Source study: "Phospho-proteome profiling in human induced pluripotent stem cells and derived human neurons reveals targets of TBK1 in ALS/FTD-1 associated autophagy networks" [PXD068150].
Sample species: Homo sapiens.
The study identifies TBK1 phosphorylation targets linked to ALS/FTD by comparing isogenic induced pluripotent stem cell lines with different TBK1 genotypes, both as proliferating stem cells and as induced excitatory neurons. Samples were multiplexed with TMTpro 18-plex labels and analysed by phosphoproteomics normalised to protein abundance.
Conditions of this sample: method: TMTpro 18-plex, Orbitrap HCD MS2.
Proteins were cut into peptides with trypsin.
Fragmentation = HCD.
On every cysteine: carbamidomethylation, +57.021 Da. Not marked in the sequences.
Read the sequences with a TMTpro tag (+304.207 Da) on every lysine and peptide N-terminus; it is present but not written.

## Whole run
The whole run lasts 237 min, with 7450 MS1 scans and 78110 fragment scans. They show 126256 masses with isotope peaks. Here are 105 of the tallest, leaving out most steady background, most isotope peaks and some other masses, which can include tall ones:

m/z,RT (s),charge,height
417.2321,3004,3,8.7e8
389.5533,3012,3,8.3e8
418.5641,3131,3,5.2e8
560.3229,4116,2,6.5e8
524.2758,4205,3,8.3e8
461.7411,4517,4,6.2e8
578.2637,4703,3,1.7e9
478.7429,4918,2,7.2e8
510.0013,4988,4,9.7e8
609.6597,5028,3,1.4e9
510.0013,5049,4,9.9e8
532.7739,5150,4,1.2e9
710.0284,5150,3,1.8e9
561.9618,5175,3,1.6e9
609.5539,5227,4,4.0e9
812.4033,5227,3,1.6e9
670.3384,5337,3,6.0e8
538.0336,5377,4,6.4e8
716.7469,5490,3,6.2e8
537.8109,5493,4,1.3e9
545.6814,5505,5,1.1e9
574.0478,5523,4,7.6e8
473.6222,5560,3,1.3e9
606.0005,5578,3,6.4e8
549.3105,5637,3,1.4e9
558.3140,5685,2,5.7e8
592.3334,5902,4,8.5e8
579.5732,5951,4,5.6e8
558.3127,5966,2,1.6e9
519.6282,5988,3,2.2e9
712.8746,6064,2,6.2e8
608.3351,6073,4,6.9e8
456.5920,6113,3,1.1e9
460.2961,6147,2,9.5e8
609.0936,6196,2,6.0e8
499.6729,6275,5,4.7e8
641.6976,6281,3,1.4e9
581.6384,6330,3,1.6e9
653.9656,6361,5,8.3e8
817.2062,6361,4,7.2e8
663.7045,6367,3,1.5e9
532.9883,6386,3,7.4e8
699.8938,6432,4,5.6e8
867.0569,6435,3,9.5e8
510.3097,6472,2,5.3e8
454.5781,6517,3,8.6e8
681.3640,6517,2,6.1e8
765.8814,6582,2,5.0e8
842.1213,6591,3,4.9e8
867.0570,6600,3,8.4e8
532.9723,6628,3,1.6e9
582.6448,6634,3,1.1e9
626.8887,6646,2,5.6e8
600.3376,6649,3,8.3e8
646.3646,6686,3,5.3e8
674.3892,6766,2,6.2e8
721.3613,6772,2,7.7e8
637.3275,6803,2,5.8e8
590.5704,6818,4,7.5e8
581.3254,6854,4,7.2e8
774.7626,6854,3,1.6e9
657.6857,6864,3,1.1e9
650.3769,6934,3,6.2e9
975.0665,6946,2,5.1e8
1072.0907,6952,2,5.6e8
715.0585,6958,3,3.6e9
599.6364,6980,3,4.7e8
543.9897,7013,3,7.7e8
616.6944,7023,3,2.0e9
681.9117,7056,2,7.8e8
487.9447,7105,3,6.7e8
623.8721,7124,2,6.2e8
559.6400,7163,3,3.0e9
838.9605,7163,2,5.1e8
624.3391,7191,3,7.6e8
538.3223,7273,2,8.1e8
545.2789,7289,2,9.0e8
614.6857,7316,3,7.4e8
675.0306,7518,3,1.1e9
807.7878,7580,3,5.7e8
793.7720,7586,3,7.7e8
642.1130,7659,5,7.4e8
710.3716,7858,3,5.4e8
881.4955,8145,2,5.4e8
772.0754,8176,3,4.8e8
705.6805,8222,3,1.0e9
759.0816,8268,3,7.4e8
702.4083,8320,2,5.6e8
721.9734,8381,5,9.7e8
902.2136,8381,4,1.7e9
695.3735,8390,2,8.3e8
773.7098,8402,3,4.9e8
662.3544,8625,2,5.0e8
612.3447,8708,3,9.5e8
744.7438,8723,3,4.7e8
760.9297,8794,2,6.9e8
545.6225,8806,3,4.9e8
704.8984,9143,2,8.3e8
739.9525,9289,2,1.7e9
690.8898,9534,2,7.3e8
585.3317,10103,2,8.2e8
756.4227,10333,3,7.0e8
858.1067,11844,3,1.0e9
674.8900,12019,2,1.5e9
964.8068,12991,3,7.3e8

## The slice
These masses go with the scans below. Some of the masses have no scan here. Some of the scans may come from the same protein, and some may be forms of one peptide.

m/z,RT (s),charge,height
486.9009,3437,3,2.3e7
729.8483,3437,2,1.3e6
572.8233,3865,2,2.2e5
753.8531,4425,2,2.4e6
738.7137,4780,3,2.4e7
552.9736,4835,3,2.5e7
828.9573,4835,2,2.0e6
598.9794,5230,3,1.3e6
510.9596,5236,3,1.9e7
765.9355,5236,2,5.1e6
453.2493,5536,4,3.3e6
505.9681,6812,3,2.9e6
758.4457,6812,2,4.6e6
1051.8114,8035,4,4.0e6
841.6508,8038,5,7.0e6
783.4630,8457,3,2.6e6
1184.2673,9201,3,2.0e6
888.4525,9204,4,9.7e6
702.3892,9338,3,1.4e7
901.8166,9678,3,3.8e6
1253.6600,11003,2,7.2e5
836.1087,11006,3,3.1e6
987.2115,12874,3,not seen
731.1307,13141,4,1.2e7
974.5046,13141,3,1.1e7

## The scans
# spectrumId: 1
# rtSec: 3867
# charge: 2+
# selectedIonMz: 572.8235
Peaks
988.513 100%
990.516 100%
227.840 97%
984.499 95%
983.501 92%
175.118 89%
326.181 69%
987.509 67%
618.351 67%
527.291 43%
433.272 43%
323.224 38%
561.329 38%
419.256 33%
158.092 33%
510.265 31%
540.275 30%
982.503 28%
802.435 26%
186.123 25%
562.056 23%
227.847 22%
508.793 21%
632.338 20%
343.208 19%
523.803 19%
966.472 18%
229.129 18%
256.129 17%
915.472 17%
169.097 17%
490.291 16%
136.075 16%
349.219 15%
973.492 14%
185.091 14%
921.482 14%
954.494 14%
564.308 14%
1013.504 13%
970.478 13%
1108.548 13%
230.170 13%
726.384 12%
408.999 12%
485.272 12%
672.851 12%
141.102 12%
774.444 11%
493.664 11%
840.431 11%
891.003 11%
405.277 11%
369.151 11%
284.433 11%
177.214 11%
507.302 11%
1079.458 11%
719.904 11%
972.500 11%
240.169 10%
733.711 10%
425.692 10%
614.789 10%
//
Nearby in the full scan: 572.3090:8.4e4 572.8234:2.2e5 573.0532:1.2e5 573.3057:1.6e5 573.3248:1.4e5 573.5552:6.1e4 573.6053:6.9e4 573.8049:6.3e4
Peptide: NAQPSPAR
Assignment confidence: fairly high, 95%
Other candidates: none found
Source protein: Phorbol-12-myristate-13-acetate-induced protein 1 (PMAIP1, Q13794)
Annotation: 175.118 = y1, 343.208 = y3, 527.291 = y5, 726.384 = y7, 419.256 = b1, 490.291 = b2, 618.351 = b3, 802.435 = b5, 158.092 = y1-17, 229.129 = y2-17, 326.181 = y3-17, 510.265 = y5-17, 774.444 = a5, 564.308 = precursor-17^2, 256.129 = int(SPA)

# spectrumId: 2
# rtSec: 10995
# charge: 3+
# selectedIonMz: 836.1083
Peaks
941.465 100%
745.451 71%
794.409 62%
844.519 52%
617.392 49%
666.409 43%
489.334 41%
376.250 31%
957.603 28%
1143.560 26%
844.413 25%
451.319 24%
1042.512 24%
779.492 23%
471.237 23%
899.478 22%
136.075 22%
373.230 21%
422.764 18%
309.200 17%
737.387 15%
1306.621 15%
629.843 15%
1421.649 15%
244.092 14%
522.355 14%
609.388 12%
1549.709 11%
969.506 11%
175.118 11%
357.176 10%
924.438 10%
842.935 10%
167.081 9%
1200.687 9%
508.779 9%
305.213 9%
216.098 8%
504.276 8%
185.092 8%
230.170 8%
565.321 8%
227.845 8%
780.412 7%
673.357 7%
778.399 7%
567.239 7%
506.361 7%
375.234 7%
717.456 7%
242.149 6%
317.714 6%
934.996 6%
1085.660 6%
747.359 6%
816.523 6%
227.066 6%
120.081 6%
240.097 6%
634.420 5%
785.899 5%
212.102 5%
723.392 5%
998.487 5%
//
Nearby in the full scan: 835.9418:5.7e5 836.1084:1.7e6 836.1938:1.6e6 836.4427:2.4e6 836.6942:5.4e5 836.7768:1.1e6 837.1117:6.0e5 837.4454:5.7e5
Peptide: ALQQVIQDYTTPPNEELSR
Assignment confidence: high, 99%
Other candidates: none found
Source protein: Translation initiation factor eIF2B subunit delta (EIF2B4, Q9UI10)
Annotation: 175.118 = y1, 375.234 = y3, 504.276 = y4, 747.359 = y6, 844.413 = y7, 941.465 = y8, 471.237 = y8^2, 1042.512 = y9, 1143.560 = y10, 1306.621 = y11, 1421.649 = y12, 1549.709 = y13, 376.250 = b1, 489.334 = b2, 617.392 = b3, 745.451 = b4, 844.519 = b5, 957.603 = b6, 1085.660 = b7, 1200.687 = b8, 924.438 = y8-17, 717.456 = a4, 816.523 = a5, 212.102 = int(PN), 216.098 = int(QD-28), 242.149 = int(LQ), 244.092 = int(QD), 357.176 = int(IQD), 567.239 = int(PPNEE), 136.075 = immonium Y, 305.213 = whole tag

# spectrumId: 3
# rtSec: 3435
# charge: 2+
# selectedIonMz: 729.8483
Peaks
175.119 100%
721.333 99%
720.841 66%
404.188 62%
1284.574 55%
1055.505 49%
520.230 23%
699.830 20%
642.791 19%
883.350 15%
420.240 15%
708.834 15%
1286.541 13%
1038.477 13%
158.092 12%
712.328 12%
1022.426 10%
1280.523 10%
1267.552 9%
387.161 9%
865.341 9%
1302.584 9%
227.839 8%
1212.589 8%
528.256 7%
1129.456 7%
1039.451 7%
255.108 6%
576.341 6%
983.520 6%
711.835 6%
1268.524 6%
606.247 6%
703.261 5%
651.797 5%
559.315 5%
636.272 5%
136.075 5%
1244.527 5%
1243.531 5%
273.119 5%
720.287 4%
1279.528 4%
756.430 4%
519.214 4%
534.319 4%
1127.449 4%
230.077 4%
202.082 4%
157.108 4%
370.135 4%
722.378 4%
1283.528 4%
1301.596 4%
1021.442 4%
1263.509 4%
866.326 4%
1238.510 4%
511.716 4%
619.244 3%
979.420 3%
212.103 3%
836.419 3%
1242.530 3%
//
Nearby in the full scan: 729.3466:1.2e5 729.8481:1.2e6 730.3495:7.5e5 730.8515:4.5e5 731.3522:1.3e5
Peptide: DRYNSDNDR
Assignment confidence: high, 99%
Other candidates: none found
Source protein: RNA-binding protein 15 (RBM15, Q96T37)
Annotation: 175.119 = y1, 404.188 = y3, 519.214 = y4, 606.247 = y5, 720.287 = y6, 883.350 = y7, 1039.451 = y8, 520.230 = y8^2, 420.240 = b1, 576.341 = b2, 1055.505 = b6, 528.256 = b6^2, 1284.574 = b8, 642.791 = b8^2, 157.108 = y1-18, 158.092 = y1-17, 273.119 = y2-17, 387.161 = y3-17, 703.261 = y6-17, 865.341 = y7-18, 866.326 = y7-17, 1021.442 = y8-18, 1022.426 = y8-17, 511.716 = y8-17^2, 559.315 = b2-17, 722.378 = b3-17, 836.419 = b4-17, 1038.477 = b6-17, 1267.552 = b8-17, 720.841 = precursor-18^2, 721.333 = precursor-17^2, 202.082 = int(NS), 230.077 = int(DN), 136.075 = immonium Y

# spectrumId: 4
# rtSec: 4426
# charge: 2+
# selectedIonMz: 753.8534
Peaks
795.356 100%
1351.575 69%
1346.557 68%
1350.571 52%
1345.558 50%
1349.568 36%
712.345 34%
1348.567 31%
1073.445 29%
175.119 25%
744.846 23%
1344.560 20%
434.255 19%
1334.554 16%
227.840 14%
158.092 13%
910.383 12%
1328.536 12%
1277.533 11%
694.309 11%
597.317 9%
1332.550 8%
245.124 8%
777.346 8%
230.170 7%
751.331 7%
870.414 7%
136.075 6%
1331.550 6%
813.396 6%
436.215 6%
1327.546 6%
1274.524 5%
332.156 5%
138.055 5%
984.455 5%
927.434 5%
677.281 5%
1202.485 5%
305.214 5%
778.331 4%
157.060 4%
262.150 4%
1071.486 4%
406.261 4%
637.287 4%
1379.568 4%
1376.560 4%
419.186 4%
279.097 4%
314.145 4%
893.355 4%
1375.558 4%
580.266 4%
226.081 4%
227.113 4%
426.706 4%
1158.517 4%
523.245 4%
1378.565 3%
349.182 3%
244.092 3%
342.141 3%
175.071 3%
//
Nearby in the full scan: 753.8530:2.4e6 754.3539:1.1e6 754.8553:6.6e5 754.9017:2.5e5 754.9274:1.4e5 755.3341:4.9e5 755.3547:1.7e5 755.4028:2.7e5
Peptide: EYDTGGGSSSSR
Assignment confidence: high, 99%
Other candidates: none found
Source protein: RNA-binding protein 15 (RBM15, Q96T37)
Annotation: 175.119 = y1, 262.150 = y2, 349.182 = y3, 436.215 = y4, 523.245 = y5, 580.266 = y6, 637.287 = y7, 694.309 = y8, 795.356 = y9, 910.383 = y10, 1073.445 = y11, 434.255 = b1, 597.317 = b2, 712.345 = b3, 813.396 = b4, 870.414 = b5, 927.434 = b6, 984.455 = b7, 1071.486 = b8, 1158.517 = b9, 158.092 = y1-17, 245.124 = y2-17, 332.156 = y3-17, 419.186 = y4-17, 677.281 = y8-17, 777.346 = y9-18, 778.331 = y9-17, 893.355 = y10-17, 406.261 = a1, 744.846 = precursor-18^2, 157.060 = int(SS-18), 175.071 = int(SS), 279.097 = int(YD), 136.075 = immonium Y, 305.214 = whole tag

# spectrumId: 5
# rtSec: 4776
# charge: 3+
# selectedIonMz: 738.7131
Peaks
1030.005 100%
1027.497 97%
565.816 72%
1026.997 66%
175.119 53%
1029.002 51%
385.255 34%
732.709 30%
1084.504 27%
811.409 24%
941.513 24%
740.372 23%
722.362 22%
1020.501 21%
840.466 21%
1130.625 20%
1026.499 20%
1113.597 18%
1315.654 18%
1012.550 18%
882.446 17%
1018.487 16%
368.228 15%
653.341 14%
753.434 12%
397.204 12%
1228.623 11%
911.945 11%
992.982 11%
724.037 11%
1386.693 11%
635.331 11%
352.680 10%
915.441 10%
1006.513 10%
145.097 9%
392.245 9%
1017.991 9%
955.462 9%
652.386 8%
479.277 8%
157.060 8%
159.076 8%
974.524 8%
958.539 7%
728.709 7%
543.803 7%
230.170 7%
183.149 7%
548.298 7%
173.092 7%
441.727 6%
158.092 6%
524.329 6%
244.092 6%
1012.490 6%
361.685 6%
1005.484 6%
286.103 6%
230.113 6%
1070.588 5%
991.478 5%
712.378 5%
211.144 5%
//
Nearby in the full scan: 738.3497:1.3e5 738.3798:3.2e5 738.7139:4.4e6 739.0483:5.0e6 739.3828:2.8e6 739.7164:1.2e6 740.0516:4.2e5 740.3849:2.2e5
Peptide: SSSSSAASDTATSTQRPLR
Assignment confidence: high, 99%
Other candidates: none found
Source protein: RNA-binding protein 15 (RBM15, Q96T37)
Annotation: 175.119 = y1, 385.255 = y3, 958.539 = y8, 1130.625 = y10, 565.816 = y10^2, 911.945 = y18^2, 392.245 = b1, 479.277 = b2, 653.341 = b4, 740.372 = b5, 811.409 = b6, 882.446 = b7, 1084.504 = b9, 915.441 = b16^2, 1020.501 = b18^2, 158.092 = y1-17, 368.228 = y3-17, 524.329 = y4-17, 652.386 = y5-17, 753.434 = y6-17, 840.466 = y7-17, 941.513 = y8-17, 1012.550 = y9-17, 1113.597 = y10-17, 1228.623 = y11-17, 1315.654 = y12-17, 1386.693 = y13-17, 548.298 = b3-18, 635.331 = b4-18, 722.362 = b5-18, 955.462 = b17-17^2, 712.378 = a5, 732.709 = precursor-18^3, 145.097 = int(TA-28), 159.076 = int(SA), 173.092 = int(TA), 183.149 = int(PL-28), 211.144 = int(PL), 230.113 = int(TQ)

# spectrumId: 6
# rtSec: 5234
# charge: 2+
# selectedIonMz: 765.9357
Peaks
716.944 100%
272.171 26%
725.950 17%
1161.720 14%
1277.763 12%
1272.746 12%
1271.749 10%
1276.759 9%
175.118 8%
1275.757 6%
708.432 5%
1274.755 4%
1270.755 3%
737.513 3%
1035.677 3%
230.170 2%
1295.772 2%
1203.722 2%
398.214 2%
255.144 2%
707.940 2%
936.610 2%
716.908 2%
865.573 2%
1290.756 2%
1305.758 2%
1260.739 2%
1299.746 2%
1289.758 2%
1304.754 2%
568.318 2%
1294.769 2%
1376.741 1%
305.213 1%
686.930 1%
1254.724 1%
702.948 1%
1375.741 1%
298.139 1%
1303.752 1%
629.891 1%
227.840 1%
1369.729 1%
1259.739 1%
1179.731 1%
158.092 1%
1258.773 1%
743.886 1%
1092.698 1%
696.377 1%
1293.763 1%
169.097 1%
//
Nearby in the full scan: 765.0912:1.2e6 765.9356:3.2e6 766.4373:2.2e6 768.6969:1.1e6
Peptide: KQAVGS[Phospho]PR
Assignment confidence: high, 99%
Other candidates: none found
Source protein: E3 ubiquitin-protein ligase SHPRH (SHPRH, Q149N8)
Annotation: 175.118 = y1, 272.171 = y2, 737.513 = b1, 865.573 = b2, 936.610 = b3, 1035.677 = b4, 1092.698 = b5, 158.092 = y1-17, 255.144 = y2-17, 398.214 = y4-98, 568.318 = y6-98, 696.377 = y7-98, 1161.720 = b6-98, 1258.773 = b7-98, 629.891 = b7-98^2, 716.944 = precursor-98^2, 305.213 = whole tag

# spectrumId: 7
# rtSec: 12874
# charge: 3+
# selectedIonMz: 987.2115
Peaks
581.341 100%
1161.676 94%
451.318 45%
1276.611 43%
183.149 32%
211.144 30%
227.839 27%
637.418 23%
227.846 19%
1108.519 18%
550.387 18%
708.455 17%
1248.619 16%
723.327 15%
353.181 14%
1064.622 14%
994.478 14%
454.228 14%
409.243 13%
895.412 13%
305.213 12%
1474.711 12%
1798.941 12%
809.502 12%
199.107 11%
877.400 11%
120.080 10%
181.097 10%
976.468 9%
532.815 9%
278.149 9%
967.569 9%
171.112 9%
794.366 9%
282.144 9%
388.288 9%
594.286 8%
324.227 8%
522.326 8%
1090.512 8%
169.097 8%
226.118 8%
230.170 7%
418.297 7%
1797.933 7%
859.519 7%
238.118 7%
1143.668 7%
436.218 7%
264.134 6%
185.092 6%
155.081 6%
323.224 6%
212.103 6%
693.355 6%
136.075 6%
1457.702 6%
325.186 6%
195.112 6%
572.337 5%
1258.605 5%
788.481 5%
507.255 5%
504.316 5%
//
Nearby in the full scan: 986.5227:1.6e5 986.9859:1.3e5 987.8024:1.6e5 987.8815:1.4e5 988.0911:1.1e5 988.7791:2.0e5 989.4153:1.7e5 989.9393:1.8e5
Peptide: unknown

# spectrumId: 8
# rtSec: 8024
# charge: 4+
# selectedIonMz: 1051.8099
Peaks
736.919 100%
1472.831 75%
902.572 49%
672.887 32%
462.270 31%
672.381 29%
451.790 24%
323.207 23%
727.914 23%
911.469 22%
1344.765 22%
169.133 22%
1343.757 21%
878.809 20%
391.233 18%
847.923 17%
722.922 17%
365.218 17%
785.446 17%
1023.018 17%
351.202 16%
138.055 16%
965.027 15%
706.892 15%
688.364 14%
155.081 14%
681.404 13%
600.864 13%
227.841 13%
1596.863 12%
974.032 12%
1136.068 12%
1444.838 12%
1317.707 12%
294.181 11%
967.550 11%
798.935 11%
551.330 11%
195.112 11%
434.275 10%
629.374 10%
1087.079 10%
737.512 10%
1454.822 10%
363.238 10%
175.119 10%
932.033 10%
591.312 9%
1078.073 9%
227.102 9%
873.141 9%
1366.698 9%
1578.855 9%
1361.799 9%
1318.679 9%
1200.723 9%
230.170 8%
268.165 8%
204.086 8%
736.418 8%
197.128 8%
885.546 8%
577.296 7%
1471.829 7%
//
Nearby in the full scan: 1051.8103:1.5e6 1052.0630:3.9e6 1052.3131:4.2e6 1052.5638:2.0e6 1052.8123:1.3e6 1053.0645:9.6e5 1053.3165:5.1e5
Peptide: KYGGSVGSQPPPVAPEPGPVPSS[Phospho]PSQEPPTKR
Assignment confidence: fairly high, 90%
Other candidates: none found
Source protein: UBX domain-containing protein 1 (UBXN1, Q04323)
Annotation: 175.119 = y1, 902.572 = y5, 451.790 = y5^2, 1343.757 = y9, 672.381 = y9^2, 847.923 = y12^2, 1023.018 = y16^2, 1136.068 = y18^2, 1366.698 = y23^2, 911.469 = y23^3, 737.512 = b1, 551.330 = b5^2, 1200.723 = b6, 600.864 = b6^2, 629.374 = b7^2, 1344.765 = b8, 672.887 = b8^2, 1472.831 = b9, 736.919 = b9^2, 785.446 = b10^2, 932.033 = b13^2, 967.550 = b14^2, 885.546 = y5-17, 706.892 = y10-98^2, 1596.863 = y12-98, 798.935 = y12-98^2, 974.032 = y16-98^2, 1087.079 = y18-98^2, 1317.707 = y23-98^2, 1454.822 = b9-18, 727.914 = b9-18^2, 1444.838 = a9, 155.081 = int(PG), 169.133 = int(PV-28), 195.112 = int(PP), 197.128 = int(PV), 227.102 = int(PE), 268.165 = int(PVA), 294.181 = int(PPV), 351.202 = int(PGPV), 365.218 = int(PPVA), 391.233 = int(PPPV), 462.270 = int(PPPVA), 577.296 = int(PEPGPV), 591.312 = int(PPVAPE)

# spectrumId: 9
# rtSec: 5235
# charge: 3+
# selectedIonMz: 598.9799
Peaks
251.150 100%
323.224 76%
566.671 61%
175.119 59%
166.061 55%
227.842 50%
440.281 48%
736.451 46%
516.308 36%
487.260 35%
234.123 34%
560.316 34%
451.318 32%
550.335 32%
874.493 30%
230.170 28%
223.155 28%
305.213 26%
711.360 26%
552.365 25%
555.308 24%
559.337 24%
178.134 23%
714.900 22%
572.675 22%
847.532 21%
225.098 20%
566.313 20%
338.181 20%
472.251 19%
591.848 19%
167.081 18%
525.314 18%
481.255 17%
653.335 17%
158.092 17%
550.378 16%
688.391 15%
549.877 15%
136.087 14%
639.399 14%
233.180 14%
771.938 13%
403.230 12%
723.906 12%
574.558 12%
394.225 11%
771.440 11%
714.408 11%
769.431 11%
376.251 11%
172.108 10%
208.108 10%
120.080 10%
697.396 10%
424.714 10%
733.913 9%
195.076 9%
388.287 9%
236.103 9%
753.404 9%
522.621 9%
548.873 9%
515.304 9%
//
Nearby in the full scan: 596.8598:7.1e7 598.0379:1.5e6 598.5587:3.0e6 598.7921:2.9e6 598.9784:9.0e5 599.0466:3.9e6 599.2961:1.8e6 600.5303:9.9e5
Peptide: LHS[Phospho]YSSPSTK
Assignment confidence: low, 45%
Other candidates: LHSYSS[Phospho]PSTK - very low, 30%; LHSYS[Phospho]SPSTK - very low, 10%; something else - very low, 15%
Same sequence; the site is what is uncertain.
Source protein: RNA-binding protein 15 (RBM15, Q96T37)
Annotation for the leading candidate: 451.318 = y1, 552.365 = y2, 639.399 = y3, 736.451 = y4, 394.225 = b4-98^2, 481.255 = b6-98^2, 566.313 = precursor-98^3, 305.213 = whole tag

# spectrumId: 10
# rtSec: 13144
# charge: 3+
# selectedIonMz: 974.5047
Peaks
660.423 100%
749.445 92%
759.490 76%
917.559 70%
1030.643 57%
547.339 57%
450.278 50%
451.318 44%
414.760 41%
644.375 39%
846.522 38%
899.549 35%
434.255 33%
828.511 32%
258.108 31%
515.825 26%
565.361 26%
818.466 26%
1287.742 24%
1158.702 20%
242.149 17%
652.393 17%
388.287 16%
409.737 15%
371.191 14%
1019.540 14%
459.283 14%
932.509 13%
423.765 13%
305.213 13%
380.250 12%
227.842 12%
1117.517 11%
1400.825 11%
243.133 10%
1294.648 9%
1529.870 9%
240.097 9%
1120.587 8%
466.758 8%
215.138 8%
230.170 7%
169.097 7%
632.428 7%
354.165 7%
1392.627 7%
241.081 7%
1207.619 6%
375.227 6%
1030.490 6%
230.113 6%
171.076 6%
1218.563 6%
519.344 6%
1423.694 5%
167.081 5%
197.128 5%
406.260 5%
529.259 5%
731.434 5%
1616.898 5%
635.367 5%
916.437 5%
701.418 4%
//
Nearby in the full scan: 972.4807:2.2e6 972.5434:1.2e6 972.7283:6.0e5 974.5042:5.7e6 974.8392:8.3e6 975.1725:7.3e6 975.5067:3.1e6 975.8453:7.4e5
Peptide: ELLVSALQELESSTSNS[Phospho]PSNK
Assignment confidence: high, 99%
Other candidates: none found
Source protein: Conserved oligomeric Golgi complex subunit 1 (COG1, Q8WTW3)
Annotation: 451.318 = y1, 565.361 = y2, 652.393 = y3, 749.445 = y4, 375.227 = y4^2, 916.437 = y5, 1030.490 = y6, 1117.517 = y7, 1218.563 = y8, 1392.627 = y10, 434.255 = b1, 547.339 = b2, 660.423 = b3, 759.490 = b4, 846.522 = b5, 917.559 = b6, 1030.643 = b7, 1158.702 = b8, 1287.742 = b9, 1400.825 = b10, 1529.870 = b11, 1616.898 = b12, 635.367 = y3-17, 731.434 = y4-18, 818.466 = y5-98, 409.737 = y5-98^2, 932.509 = y6-98, 466.758 = y6-98^2, 1019.540 = y7-98, 1120.587 = y8-98, 1207.619 = y9-98, 1294.648 = y10-98, 1423.694 = y11-98, 828.511 = b5-18, 899.549 = b6-18, 406.260 = a1, 519.344 = a2, 632.428 = a3, 215.138 = int(EL-28), 230.113 = int(QE-28), 240.097 = int(QE-18), 242.149 = int(LQ), 243.133 = int(EL), 258.108 = int(QE), 371.191 = int(LQE), 305.213 = whole tag

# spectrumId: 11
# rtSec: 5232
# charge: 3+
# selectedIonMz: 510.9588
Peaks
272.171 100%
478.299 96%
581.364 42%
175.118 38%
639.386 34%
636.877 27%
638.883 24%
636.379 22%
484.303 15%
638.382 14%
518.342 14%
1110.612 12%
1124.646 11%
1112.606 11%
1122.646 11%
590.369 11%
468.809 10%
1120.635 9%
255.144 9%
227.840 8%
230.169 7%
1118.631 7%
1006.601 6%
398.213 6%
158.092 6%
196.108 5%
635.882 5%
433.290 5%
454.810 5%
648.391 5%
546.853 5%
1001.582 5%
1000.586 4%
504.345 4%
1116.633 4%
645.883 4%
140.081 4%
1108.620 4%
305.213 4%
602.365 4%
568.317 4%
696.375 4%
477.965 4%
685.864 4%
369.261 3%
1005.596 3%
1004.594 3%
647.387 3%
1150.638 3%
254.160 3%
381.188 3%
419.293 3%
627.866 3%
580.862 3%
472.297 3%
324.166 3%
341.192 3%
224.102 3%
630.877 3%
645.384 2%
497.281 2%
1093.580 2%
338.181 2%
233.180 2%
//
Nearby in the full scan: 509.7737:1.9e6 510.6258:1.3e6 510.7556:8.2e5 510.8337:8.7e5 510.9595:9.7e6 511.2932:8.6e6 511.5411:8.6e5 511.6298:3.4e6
Peptide: KQAVGS[Phospho]PR
Assignment confidence: high, 99%
Other candidates: none found
Source protein: E3 ubiquitin-protein ligase SHPRH (SHPRH, Q149N8)
Annotation: 175.118 = y1, 272.171 = y2, 369.261 = b1^2, 433.290 = b2^2, 468.809 = b3^2, 518.342 = b4^2, 546.853 = b5^2, 158.092 = y1-17, 254.160 = y2-18, 255.144 = y2-17, 341.192 = y3-98, 398.213 = y4-98, 497.281 = y5-98, 568.317 = y6-98, 696.375 = y7-98, 581.364 = b6-98^2, 478.299 = precursor-98^3, 305.213 = whole tag

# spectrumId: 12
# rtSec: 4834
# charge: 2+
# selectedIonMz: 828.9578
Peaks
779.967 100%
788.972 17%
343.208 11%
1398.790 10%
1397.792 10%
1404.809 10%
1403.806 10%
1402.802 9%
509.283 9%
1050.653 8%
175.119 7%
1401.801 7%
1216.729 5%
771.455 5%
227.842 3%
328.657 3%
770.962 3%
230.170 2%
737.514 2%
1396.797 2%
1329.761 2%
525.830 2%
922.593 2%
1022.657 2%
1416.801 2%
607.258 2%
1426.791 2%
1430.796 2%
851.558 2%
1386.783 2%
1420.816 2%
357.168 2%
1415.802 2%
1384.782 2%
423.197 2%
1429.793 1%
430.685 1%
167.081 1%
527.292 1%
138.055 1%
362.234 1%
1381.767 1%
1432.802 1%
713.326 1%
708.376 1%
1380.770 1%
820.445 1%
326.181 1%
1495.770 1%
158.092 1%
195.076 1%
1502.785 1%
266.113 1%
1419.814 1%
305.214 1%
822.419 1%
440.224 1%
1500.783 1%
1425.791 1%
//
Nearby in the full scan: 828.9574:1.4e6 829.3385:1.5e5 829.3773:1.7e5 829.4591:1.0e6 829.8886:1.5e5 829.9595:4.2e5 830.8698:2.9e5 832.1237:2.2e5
Peptide: KNAQPS[Phospho]PAR
Assignment confidence: high, 99%
Other candidates: none found
Source protein: Phorbol-12-myristate-13-acetate-induced protein 1 (PMAIP1, Q13794)
Annotation: 175.119 = y1, 343.208 = y3, 607.258 = y5, 737.514 = b1, 851.558 = b2, 922.593 = b3, 1050.653 = b4, 525.830 = b4^2, 158.092 = y1-17, 326.181 = y3-17, 509.283 = y5-98, 708.376 = y7-98, 822.419 = y8-98, 1216.729 = b6-98, 1022.657 = a4, 779.967 = precursor-98^2, 820.445 = precursor-17^2, 305.214 = whole tag

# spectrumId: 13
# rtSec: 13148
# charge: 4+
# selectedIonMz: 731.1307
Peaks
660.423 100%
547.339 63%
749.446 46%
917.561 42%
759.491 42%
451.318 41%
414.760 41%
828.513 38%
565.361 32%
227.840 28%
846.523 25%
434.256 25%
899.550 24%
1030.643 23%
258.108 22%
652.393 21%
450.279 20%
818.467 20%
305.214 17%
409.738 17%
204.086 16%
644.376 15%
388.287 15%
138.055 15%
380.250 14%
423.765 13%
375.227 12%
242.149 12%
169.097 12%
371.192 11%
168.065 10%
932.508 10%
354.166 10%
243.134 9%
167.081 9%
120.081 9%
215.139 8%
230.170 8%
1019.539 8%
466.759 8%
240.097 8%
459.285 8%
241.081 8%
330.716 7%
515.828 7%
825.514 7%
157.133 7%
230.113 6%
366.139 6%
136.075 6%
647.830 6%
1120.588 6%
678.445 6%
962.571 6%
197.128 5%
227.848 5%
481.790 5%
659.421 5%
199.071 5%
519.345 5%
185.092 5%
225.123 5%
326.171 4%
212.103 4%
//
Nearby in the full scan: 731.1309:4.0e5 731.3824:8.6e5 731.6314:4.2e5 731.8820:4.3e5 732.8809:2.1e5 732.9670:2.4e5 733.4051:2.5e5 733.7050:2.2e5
Same neutral mass as scan 10, in a different charge state and at about the same time. Recurring here: scan 10's b5, b6, b7, y1, y2, y3, y4 and y4^2.
Peptide: ELLVSALQELESSTSNS[Phospho]PSNK
Assignment confidence: high, 99%
Other candidates: none found
Source protein: Conserved oligomeric Golgi complex subunit 1 (COG1, Q8WTW3)
Annotation: 451.318 = y1, 565.361 = y2, 652.393 = y3, 749.446 = y4, 375.227 = y4^2, 434.256 = b1, 547.339 = b2, 660.423 = b3, 759.491 = b4, 846.523 = b5, 917.561 = b6, 1030.643 = b7, 818.467 = y5-98, 409.738 = y5-98^2, 932.508 = y6-98, 466.759 = y6-98^2, 1019.539 = y7-98, 1120.588 = y8-98, 647.830 = y10-98^2, 828.513 = b5-18, 899.550 = b6-18, 519.345 = a2, 167.081 = int(PS-18), 185.092 = int(PS), 215.139 = int(EL-28), 225.123 = int(EL-18), 230.113 = int(QE-28), 240.097 = int(QE-18), 242.149 = int(LQ), 243.134 = int(EL), 258.108 = int(QE), 371.192 = int(LQE), 305.214 = whole tag

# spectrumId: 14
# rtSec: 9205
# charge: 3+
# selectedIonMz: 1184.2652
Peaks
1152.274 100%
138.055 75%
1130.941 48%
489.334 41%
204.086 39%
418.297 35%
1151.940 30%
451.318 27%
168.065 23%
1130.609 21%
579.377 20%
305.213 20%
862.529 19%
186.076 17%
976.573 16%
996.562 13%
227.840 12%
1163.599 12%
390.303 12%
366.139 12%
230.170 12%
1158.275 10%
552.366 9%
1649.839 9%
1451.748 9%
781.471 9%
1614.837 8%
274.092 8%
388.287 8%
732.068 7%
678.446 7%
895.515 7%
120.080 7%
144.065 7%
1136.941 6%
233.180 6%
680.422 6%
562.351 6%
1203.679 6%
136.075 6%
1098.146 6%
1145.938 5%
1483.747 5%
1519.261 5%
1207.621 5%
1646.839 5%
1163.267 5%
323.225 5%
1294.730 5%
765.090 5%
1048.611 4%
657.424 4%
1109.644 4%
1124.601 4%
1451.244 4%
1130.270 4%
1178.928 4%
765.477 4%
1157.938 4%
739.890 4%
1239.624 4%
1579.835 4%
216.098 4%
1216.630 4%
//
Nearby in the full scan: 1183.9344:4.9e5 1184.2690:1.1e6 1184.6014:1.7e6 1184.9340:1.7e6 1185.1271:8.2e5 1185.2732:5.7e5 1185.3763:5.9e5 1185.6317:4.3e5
Peptide: LAPAS[Phospho]NM[Oxidation]TSQRPVSSTGINFDNPSVQK
Assignment confidence: low, 45%
Other candidates: LAPASNM[Oxidation]TSQRPVSS[Phospho]TGINFDNPSVQK - very low, 10%; LAPASNM[Oxidation]TSQRPVS[Phospho]STGINFDNPSVQK - very low, 10%; LAPASNM[Oxidation]TS[Phospho]QRPVSSTGINFDNPSVQK - very low, 10%; something else - very low, 25%
Same sequence; the site is what is uncertain.
Source protein: Nuclear receptor coactivator 5 (NCOA5, Q9HCD5), if the peptide is right
Annotation for the leading candidate: 451.318 = y1, 579.377 = y2, 678.446 = y3, 765.477 = y4, 862.529 = y5, 976.573 = y6, 418.297 = b1, 489.334 = b2, 657.424 = b4, 562.351 = y2-17, 1130.609 = y18-18^2, 390.303 = a1, 120.080 = immonium F, 305.213 = whole tag

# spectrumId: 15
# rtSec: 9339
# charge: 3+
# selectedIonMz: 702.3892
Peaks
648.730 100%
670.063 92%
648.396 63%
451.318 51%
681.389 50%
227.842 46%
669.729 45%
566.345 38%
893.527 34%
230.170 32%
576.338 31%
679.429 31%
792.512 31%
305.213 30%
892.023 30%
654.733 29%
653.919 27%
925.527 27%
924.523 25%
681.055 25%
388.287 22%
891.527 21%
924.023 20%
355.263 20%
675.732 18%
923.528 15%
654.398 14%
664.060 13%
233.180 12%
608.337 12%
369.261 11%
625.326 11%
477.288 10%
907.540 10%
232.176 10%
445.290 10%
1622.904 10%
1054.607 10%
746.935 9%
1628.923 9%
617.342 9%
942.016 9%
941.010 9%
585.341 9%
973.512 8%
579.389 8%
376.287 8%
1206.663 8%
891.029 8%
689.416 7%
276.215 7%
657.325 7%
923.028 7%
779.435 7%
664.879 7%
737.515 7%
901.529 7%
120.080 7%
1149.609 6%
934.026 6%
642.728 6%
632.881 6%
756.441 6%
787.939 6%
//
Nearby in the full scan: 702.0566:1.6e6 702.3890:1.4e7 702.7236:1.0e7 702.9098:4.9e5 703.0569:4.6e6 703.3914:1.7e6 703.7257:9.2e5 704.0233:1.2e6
Peptide: KM[Oxidation]S[Phospho]FDIIDK
Assignment confidence: high, 99%
Other candidates: none found
Source protein: SURP and G-patch domain-containing protein 2 (SUGP2, Q8IX01)
Annotation: 451.318 = y1, 566.345 = y2, 679.429 = y3, 792.512 = y4, 907.540 = y5, 1054.607 = y6, 737.515 = b1, 369.261 = b1^2, 657.325 = b5^2, 477.288 = b3-98^2, 608.337 = b5-98^2, 664.879 = b6-98^2, 669.729 = precursor-98^3, 681.055 = precursor-64^3, 120.080 = immonium F, 305.213 = whole tag, 670.063 = precursor-98^3 M+1, 681.389 = precursor-64^3 M+1

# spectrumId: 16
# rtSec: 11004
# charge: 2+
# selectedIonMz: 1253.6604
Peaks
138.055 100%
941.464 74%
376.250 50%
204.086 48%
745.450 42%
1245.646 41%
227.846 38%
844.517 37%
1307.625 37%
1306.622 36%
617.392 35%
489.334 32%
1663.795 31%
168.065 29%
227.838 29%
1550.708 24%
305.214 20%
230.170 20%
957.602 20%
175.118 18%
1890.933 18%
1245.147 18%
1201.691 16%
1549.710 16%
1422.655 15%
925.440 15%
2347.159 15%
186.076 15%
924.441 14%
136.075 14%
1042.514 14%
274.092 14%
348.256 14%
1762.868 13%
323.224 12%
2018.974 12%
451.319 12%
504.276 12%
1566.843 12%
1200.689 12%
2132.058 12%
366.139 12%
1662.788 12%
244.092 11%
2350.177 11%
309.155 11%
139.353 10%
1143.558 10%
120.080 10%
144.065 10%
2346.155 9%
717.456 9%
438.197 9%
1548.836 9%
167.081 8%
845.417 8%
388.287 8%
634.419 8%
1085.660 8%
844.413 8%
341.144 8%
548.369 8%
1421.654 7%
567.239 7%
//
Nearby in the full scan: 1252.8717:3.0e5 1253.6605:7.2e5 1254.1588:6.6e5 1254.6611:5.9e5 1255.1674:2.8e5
The same neutral mass as scan 2, at another charge and at about the same time. Shared peaks include that scan's y4, y7, y8, y9, y10, y11, y12 and y13.
Peptide: ALQQVIQDYTTPPNEELSR
Assignment confidence: high, 99%
Other candidates: none found
Source protein: Translation initiation factor eIF2B subunit delta (EIF2B4, Q9UI10)
Annotation: 175.118 = y1, 504.276 = y4, 844.413 = y7, 941.464 = y8, 1042.514 = y9, 1143.558 = y10, 1306.622 = y11, 1421.654 = y12, 1549.710 = y13, 1662.788 = y14, 376.250 = b1, 489.334 = b2, 617.392 = b3, 745.450 = b4, 844.517 = b5, 957.602 = b6, 1085.660 = b7, 1200.689 = b8, 2132.058 = b16, 924.441 = y8-17, 348.256 = a1, 717.456 = a4, 1245.147 = precursor-17^2, 244.092 = int(QD), 309.155 = int(PPN), 341.144 = int(PNE), 438.197 = int(PPNE), 567.239 = int(PPNEE), 136.075 = immonium Y, 305.214 = whole tag, 845.417 = y7 M+1, 925.440 = y8-17 M+1, 1201.691 = b8 M+1, 1245.646 = precursor-17^2 M+1, 1307.625 = y11 M+1, 1550.708 = y13 M+1

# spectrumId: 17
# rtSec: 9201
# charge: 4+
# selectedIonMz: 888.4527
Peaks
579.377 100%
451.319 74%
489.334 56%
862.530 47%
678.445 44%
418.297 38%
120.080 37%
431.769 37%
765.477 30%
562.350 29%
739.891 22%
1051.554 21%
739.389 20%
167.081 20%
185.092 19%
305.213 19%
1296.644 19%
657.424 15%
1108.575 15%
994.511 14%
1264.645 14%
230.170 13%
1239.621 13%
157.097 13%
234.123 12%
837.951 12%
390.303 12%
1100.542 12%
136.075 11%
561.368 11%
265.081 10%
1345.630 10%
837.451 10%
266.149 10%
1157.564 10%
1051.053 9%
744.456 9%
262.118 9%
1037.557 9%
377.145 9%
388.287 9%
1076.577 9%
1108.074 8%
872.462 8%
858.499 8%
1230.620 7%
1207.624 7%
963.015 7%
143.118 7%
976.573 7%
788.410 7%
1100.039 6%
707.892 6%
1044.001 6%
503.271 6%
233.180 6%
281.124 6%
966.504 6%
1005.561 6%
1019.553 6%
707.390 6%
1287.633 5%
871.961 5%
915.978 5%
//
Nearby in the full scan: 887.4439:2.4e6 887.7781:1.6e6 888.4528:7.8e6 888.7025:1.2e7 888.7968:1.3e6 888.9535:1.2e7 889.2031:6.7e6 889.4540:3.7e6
Peptide: LAPASNM[Oxidation]TSQRPVS[Phospho]STGINFDNPSVQK
Assignment confidence: medium, 80%
Other candidates: LAPASNM[Oxidation]TSQRPVSS[Phospho]TGINFDNPSVQK - very low, 10%; LAPASNM[Oxidation]TSQRPVSST[Phospho]GINFDNPSVQK - very low, 5%
Same sequence; the site is what is uncertain.
Source protein: Nuclear receptor coactivator 5 (NCOA5, Q9HCD5)
Annotation for the leading candidate: 451.319 = y1, 579.377 = y2, 678.445 = y3, 765.477 = y4, 862.530 = y5, 431.769 = y5^2, 976.573 = y6, 418.297 = b1, 489.334 = b2, 657.424 = b4, 744.456 = b5, 858.499 = b6, 739.389 = b11^2, 837.451 = b13^2, 1100.039 = b18^2, 561.368 = y2-18, 562.350 = y2-17, 871.961 = b14-98^2, 994.511 = b17-98^2, 1051.053 = b18-98^2, 1108.074 = b19-98^2, 390.303 = a1, 157.097 = int(PS-28), 167.081 = int(PS-18), 185.092 = int(PS), 234.123 = int(NF-28), 262.118 = int(NF), 377.145 = int(NFD), 120.080 = immonium F, 305.213 = whole tag, 739.891 = b11^2 M+1, 837.951 = b13^2 M+1, 872.462 = b14-98^2 M+1, 1051.554 = b18-98^2 M+1, 1100.542 = b18^2 M+1, 1108.575 = b19-98^2 M+1

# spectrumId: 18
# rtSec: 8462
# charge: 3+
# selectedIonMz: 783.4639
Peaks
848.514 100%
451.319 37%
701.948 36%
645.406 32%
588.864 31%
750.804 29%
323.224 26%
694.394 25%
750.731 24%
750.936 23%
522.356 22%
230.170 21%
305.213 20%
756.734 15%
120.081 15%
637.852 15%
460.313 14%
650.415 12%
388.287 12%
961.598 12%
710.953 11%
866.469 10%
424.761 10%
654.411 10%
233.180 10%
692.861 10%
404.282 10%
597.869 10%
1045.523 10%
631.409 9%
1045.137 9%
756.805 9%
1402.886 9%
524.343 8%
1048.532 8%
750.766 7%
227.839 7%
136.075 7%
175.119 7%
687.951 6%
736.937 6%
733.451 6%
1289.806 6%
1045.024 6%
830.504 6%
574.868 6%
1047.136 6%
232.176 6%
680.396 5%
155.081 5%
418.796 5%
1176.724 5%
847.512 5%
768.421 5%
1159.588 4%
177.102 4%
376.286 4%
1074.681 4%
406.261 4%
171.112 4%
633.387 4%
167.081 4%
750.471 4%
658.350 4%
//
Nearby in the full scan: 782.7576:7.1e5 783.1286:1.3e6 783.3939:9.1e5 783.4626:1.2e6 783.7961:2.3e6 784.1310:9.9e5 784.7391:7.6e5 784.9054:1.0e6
Peptide: VKT[Phospho]QEIIPTQAK
Assignment confidence: high, 99%
Other candidates: none found
Source protein: Conserved oligomeric Golgi complex subunit 1 (COG1, Q8WTW3)
Annotation: 451.319 = y1, 522.356 = y2, 650.415 = y3, 848.514 = y5, 424.761 = y5^2, 961.598 = y6, 1074.681 = y7, 404.282 = b1, 418.796 = b2^2, 637.852 = b5^2, 694.394 = b6^2, 750.936 = b7^2, 633.387 = y3-17, 733.451 = y4-18, 830.504 = y5-18, 460.313 = b3-98^2, 524.343 = b4-98^2, 1176.724 = b5-98, 588.864 = b5-98^2, 1289.806 = b6-98, 645.406 = b6-98^2, 1402.886 = b7-98, 701.948 = b7-98^2, 750.471 = b8-98^2, 376.286 = a1, 750.804 = precursor-98^3, 305.213 = whole tag

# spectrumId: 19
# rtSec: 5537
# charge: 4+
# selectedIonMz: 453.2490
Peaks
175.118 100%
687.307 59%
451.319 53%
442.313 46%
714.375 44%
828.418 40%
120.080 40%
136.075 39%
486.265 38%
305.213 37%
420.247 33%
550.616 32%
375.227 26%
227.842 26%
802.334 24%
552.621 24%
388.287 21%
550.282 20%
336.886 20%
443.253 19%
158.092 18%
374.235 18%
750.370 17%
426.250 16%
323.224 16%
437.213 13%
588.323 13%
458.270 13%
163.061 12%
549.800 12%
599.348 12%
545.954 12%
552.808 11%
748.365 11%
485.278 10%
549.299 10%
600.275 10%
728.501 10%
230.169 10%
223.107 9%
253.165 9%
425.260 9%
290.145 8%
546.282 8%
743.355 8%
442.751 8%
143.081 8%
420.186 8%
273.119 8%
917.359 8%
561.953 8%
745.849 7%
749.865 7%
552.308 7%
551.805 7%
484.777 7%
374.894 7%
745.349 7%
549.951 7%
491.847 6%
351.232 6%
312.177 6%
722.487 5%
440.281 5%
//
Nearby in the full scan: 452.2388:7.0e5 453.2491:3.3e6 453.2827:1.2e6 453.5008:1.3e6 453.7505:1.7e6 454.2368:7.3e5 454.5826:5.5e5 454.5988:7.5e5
Peptide: RKDDSYFDR
Assignment confidence: high, 99%
Other candidates: none found
Source protein: Nuclear receptor coactivator 5 (NCOA5, Q9HCD5)
Annotation: 175.118 = y1, 290.145 = y2, 437.213 = y3, 600.275 = y4, 687.307 = y5, 802.334 = y6, 917.359 = y7, 336.886 = b3^3, 375.227 = b4^3, 545.954 = b8^3, 158.092 = y1-17, 273.119 = y2-17, 420.186 = y3-17, 120.080 = immonium F, 136.075 = immonium Y, 305.213 = whole tag

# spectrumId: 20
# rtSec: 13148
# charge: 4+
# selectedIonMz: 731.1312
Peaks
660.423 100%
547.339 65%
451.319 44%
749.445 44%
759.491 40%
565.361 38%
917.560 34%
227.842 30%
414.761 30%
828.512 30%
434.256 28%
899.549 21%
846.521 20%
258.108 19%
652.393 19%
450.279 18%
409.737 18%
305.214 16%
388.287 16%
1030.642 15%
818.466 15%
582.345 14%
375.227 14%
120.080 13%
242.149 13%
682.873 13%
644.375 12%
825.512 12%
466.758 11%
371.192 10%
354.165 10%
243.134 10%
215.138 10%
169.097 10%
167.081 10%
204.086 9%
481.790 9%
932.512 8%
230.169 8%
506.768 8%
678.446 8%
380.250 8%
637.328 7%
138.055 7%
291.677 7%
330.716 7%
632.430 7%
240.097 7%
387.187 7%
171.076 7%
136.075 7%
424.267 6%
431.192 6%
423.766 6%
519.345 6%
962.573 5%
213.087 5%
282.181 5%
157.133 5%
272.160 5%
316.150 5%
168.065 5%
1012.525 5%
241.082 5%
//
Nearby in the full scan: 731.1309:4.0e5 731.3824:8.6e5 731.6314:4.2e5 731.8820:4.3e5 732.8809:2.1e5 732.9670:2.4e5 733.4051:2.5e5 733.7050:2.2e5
Same precursor as scan 13 and at about the same time. The peaks in common include scan 13's b5, b6, b7, y1, y2, y3, y4 and y4^2.
Peptide: ELLVSALQELESSTSNS[Phospho]PSNK
Assignment confidence: high, 99%
Other candidates: none found
Source protein: Conserved oligomeric Golgi complex subunit 1 (COG1, Q8WTW3)
Annotation: 451.319 = y1, 565.361 = y2, 652.393 = y3, 749.445 = y4, 375.227 = y4^2, 434.256 = b1, 547.339 = b2, 660.423 = b3, 759.491 = b4, 846.521 = b5, 917.560 = b6, 1030.642 = b7, 818.466 = y5-98, 409.737 = y5-98^2, 932.512 = y6-98, 466.758 = y6-98^2, 828.512 = b5-18, 899.549 = b6-18, 519.345 = a2, 632.430 = a3, 215.138 = int(EL-28), 240.097 = int(QE-18), 242.149 = int(LQ), 243.134 = int(EL), 258.108 = int(QE), 272.160 = int(SAL), 371.192 = int(LQE), 305.214 = whole tag

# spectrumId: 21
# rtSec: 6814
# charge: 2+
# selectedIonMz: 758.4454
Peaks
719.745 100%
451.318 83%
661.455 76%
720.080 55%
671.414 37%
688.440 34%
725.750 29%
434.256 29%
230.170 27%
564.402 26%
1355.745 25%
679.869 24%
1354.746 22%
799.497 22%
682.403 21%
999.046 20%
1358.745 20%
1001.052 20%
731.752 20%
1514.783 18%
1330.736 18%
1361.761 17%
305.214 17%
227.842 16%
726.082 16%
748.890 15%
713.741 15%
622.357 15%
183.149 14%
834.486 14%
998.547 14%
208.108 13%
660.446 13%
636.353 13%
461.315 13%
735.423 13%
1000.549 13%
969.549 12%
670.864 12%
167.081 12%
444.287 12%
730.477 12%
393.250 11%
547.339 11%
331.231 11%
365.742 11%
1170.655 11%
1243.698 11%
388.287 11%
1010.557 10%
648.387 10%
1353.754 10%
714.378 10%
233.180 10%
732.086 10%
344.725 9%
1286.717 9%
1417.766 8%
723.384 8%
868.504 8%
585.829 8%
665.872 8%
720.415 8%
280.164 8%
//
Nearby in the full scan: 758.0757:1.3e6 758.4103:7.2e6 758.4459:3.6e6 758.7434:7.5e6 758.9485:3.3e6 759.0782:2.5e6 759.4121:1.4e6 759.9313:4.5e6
Peptide: EITSVGSSK
Assignment confidence: high, 99%
Other candidates: none found
Source protein: Translation initiation factor eIF2B subunit delta (EIF2B4, Q9UI10)
Annotation: 451.318 = y1, 682.403 = y4, 868.504 = y6, 969.549 = y7, 434.256 = b1, 547.339 = b2, 648.387 = b3, 735.423 = b4, 834.486 = b5, 305.214 = whole tag

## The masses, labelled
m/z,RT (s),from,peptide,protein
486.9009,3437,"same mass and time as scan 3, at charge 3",DRYNSDNDR,RBM15
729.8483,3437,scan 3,DRYNSDNDR,RBM15
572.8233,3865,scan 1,NAQPSPAR,PMAIP1
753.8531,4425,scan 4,EYDTGGGSSSSR,RBM15
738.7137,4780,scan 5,SSSSSAASDTATSTQRPLR,RBM15
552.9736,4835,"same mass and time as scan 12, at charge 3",KNAQPS[Phospho]PAR,PMAIP1
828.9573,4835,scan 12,KNAQPS[Phospho]PAR,PMAIP1
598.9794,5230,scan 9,LHS[Phospho]YSSPSTK (site uncertain),RBM15
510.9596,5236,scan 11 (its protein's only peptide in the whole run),KQAVGS[Phospho]PR,SHPRH (rests on one peptide)
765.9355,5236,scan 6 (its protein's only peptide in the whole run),KQAVGS[Phospho]PR,SHPRH (rests on one peptide)
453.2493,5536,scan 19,RKDDSYFDR,NCOA5
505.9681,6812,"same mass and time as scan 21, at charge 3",EITSVGSSK,EIF2B4
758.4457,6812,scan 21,EITSVGSSK,EIF2B4
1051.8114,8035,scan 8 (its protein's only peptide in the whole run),KYGGSVGSQPPPVAPEPGPVPSS[Phospho]PSQEPPTKR,UBXN1 (rests on one peptide)
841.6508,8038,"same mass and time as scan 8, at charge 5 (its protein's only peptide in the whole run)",KYGGSVGSQPPPVAPEPGPVPSS[Phospho]PSQEPPTKR,UBXN1 (rests on one peptide)
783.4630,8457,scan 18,VKT[Phospho]QEIIPTQAK,COG1
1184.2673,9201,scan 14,LAPAS[Phospho]NM[Oxidation]TSQRPVSSTGINFDNPSVQK (only a guess),"NCOA5, if the peptide is right"
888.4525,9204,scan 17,LAPASNM[Oxidation]TSQRPVS[Phospho]STGINFDNPSVQK (site uncertain),NCOA5
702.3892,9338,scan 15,KM[Oxidation]S[Phospho]FDIIDK,SUGP2
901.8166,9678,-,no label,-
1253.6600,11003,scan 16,ALQQVIQDYTTPPNEELSR,EIF2B4
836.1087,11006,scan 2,ALQQVIQDYTTPPNEELSR,EIF2B4
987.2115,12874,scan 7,no label,-
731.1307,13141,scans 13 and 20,ELLVSALQELESSTSNS[Phospho]PSNK,COG1
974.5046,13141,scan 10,ELLVSALQELESSTSNS[Phospho]PSNK,COG1

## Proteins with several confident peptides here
- Scans 1 and 12: 2 peptides of Phorbol-12-myristate-13-acetate-induced protein 1 (PMAIP1, Q13794). These scans cover residues 8-16 of its 54 residues.
- Scans 2, 16 and 21: 2 peptides of Translation initiation factor eIF2B subunit delta (EIF2B4, Q9UI10). These scans cover residues 232-250 and 283-291 of its 523 residues.
- Scans 3, 4, 5 and 9: 4 peptides of RNA-binding protein 15 (RBM15, Q96T37). These scans cover residues 111-132, 682-690 and 871-889 of its 977 residues.
- Scans 10, 13, 18 and 20: 2 peptides of Conserved oligomeric Golgi complex subunit 1 (COG1, Q8WTW3). These scans cover residues 443-463 and 655-666 of its 980 residues.
- Scans 17 and 19: 2 peptides of Nuclear receptor coactivator 5 (NCOA5, Q9HCD5). These scans cover residues 139-147 and 516-542 of its 579 residues. Scan 14 may belong here too.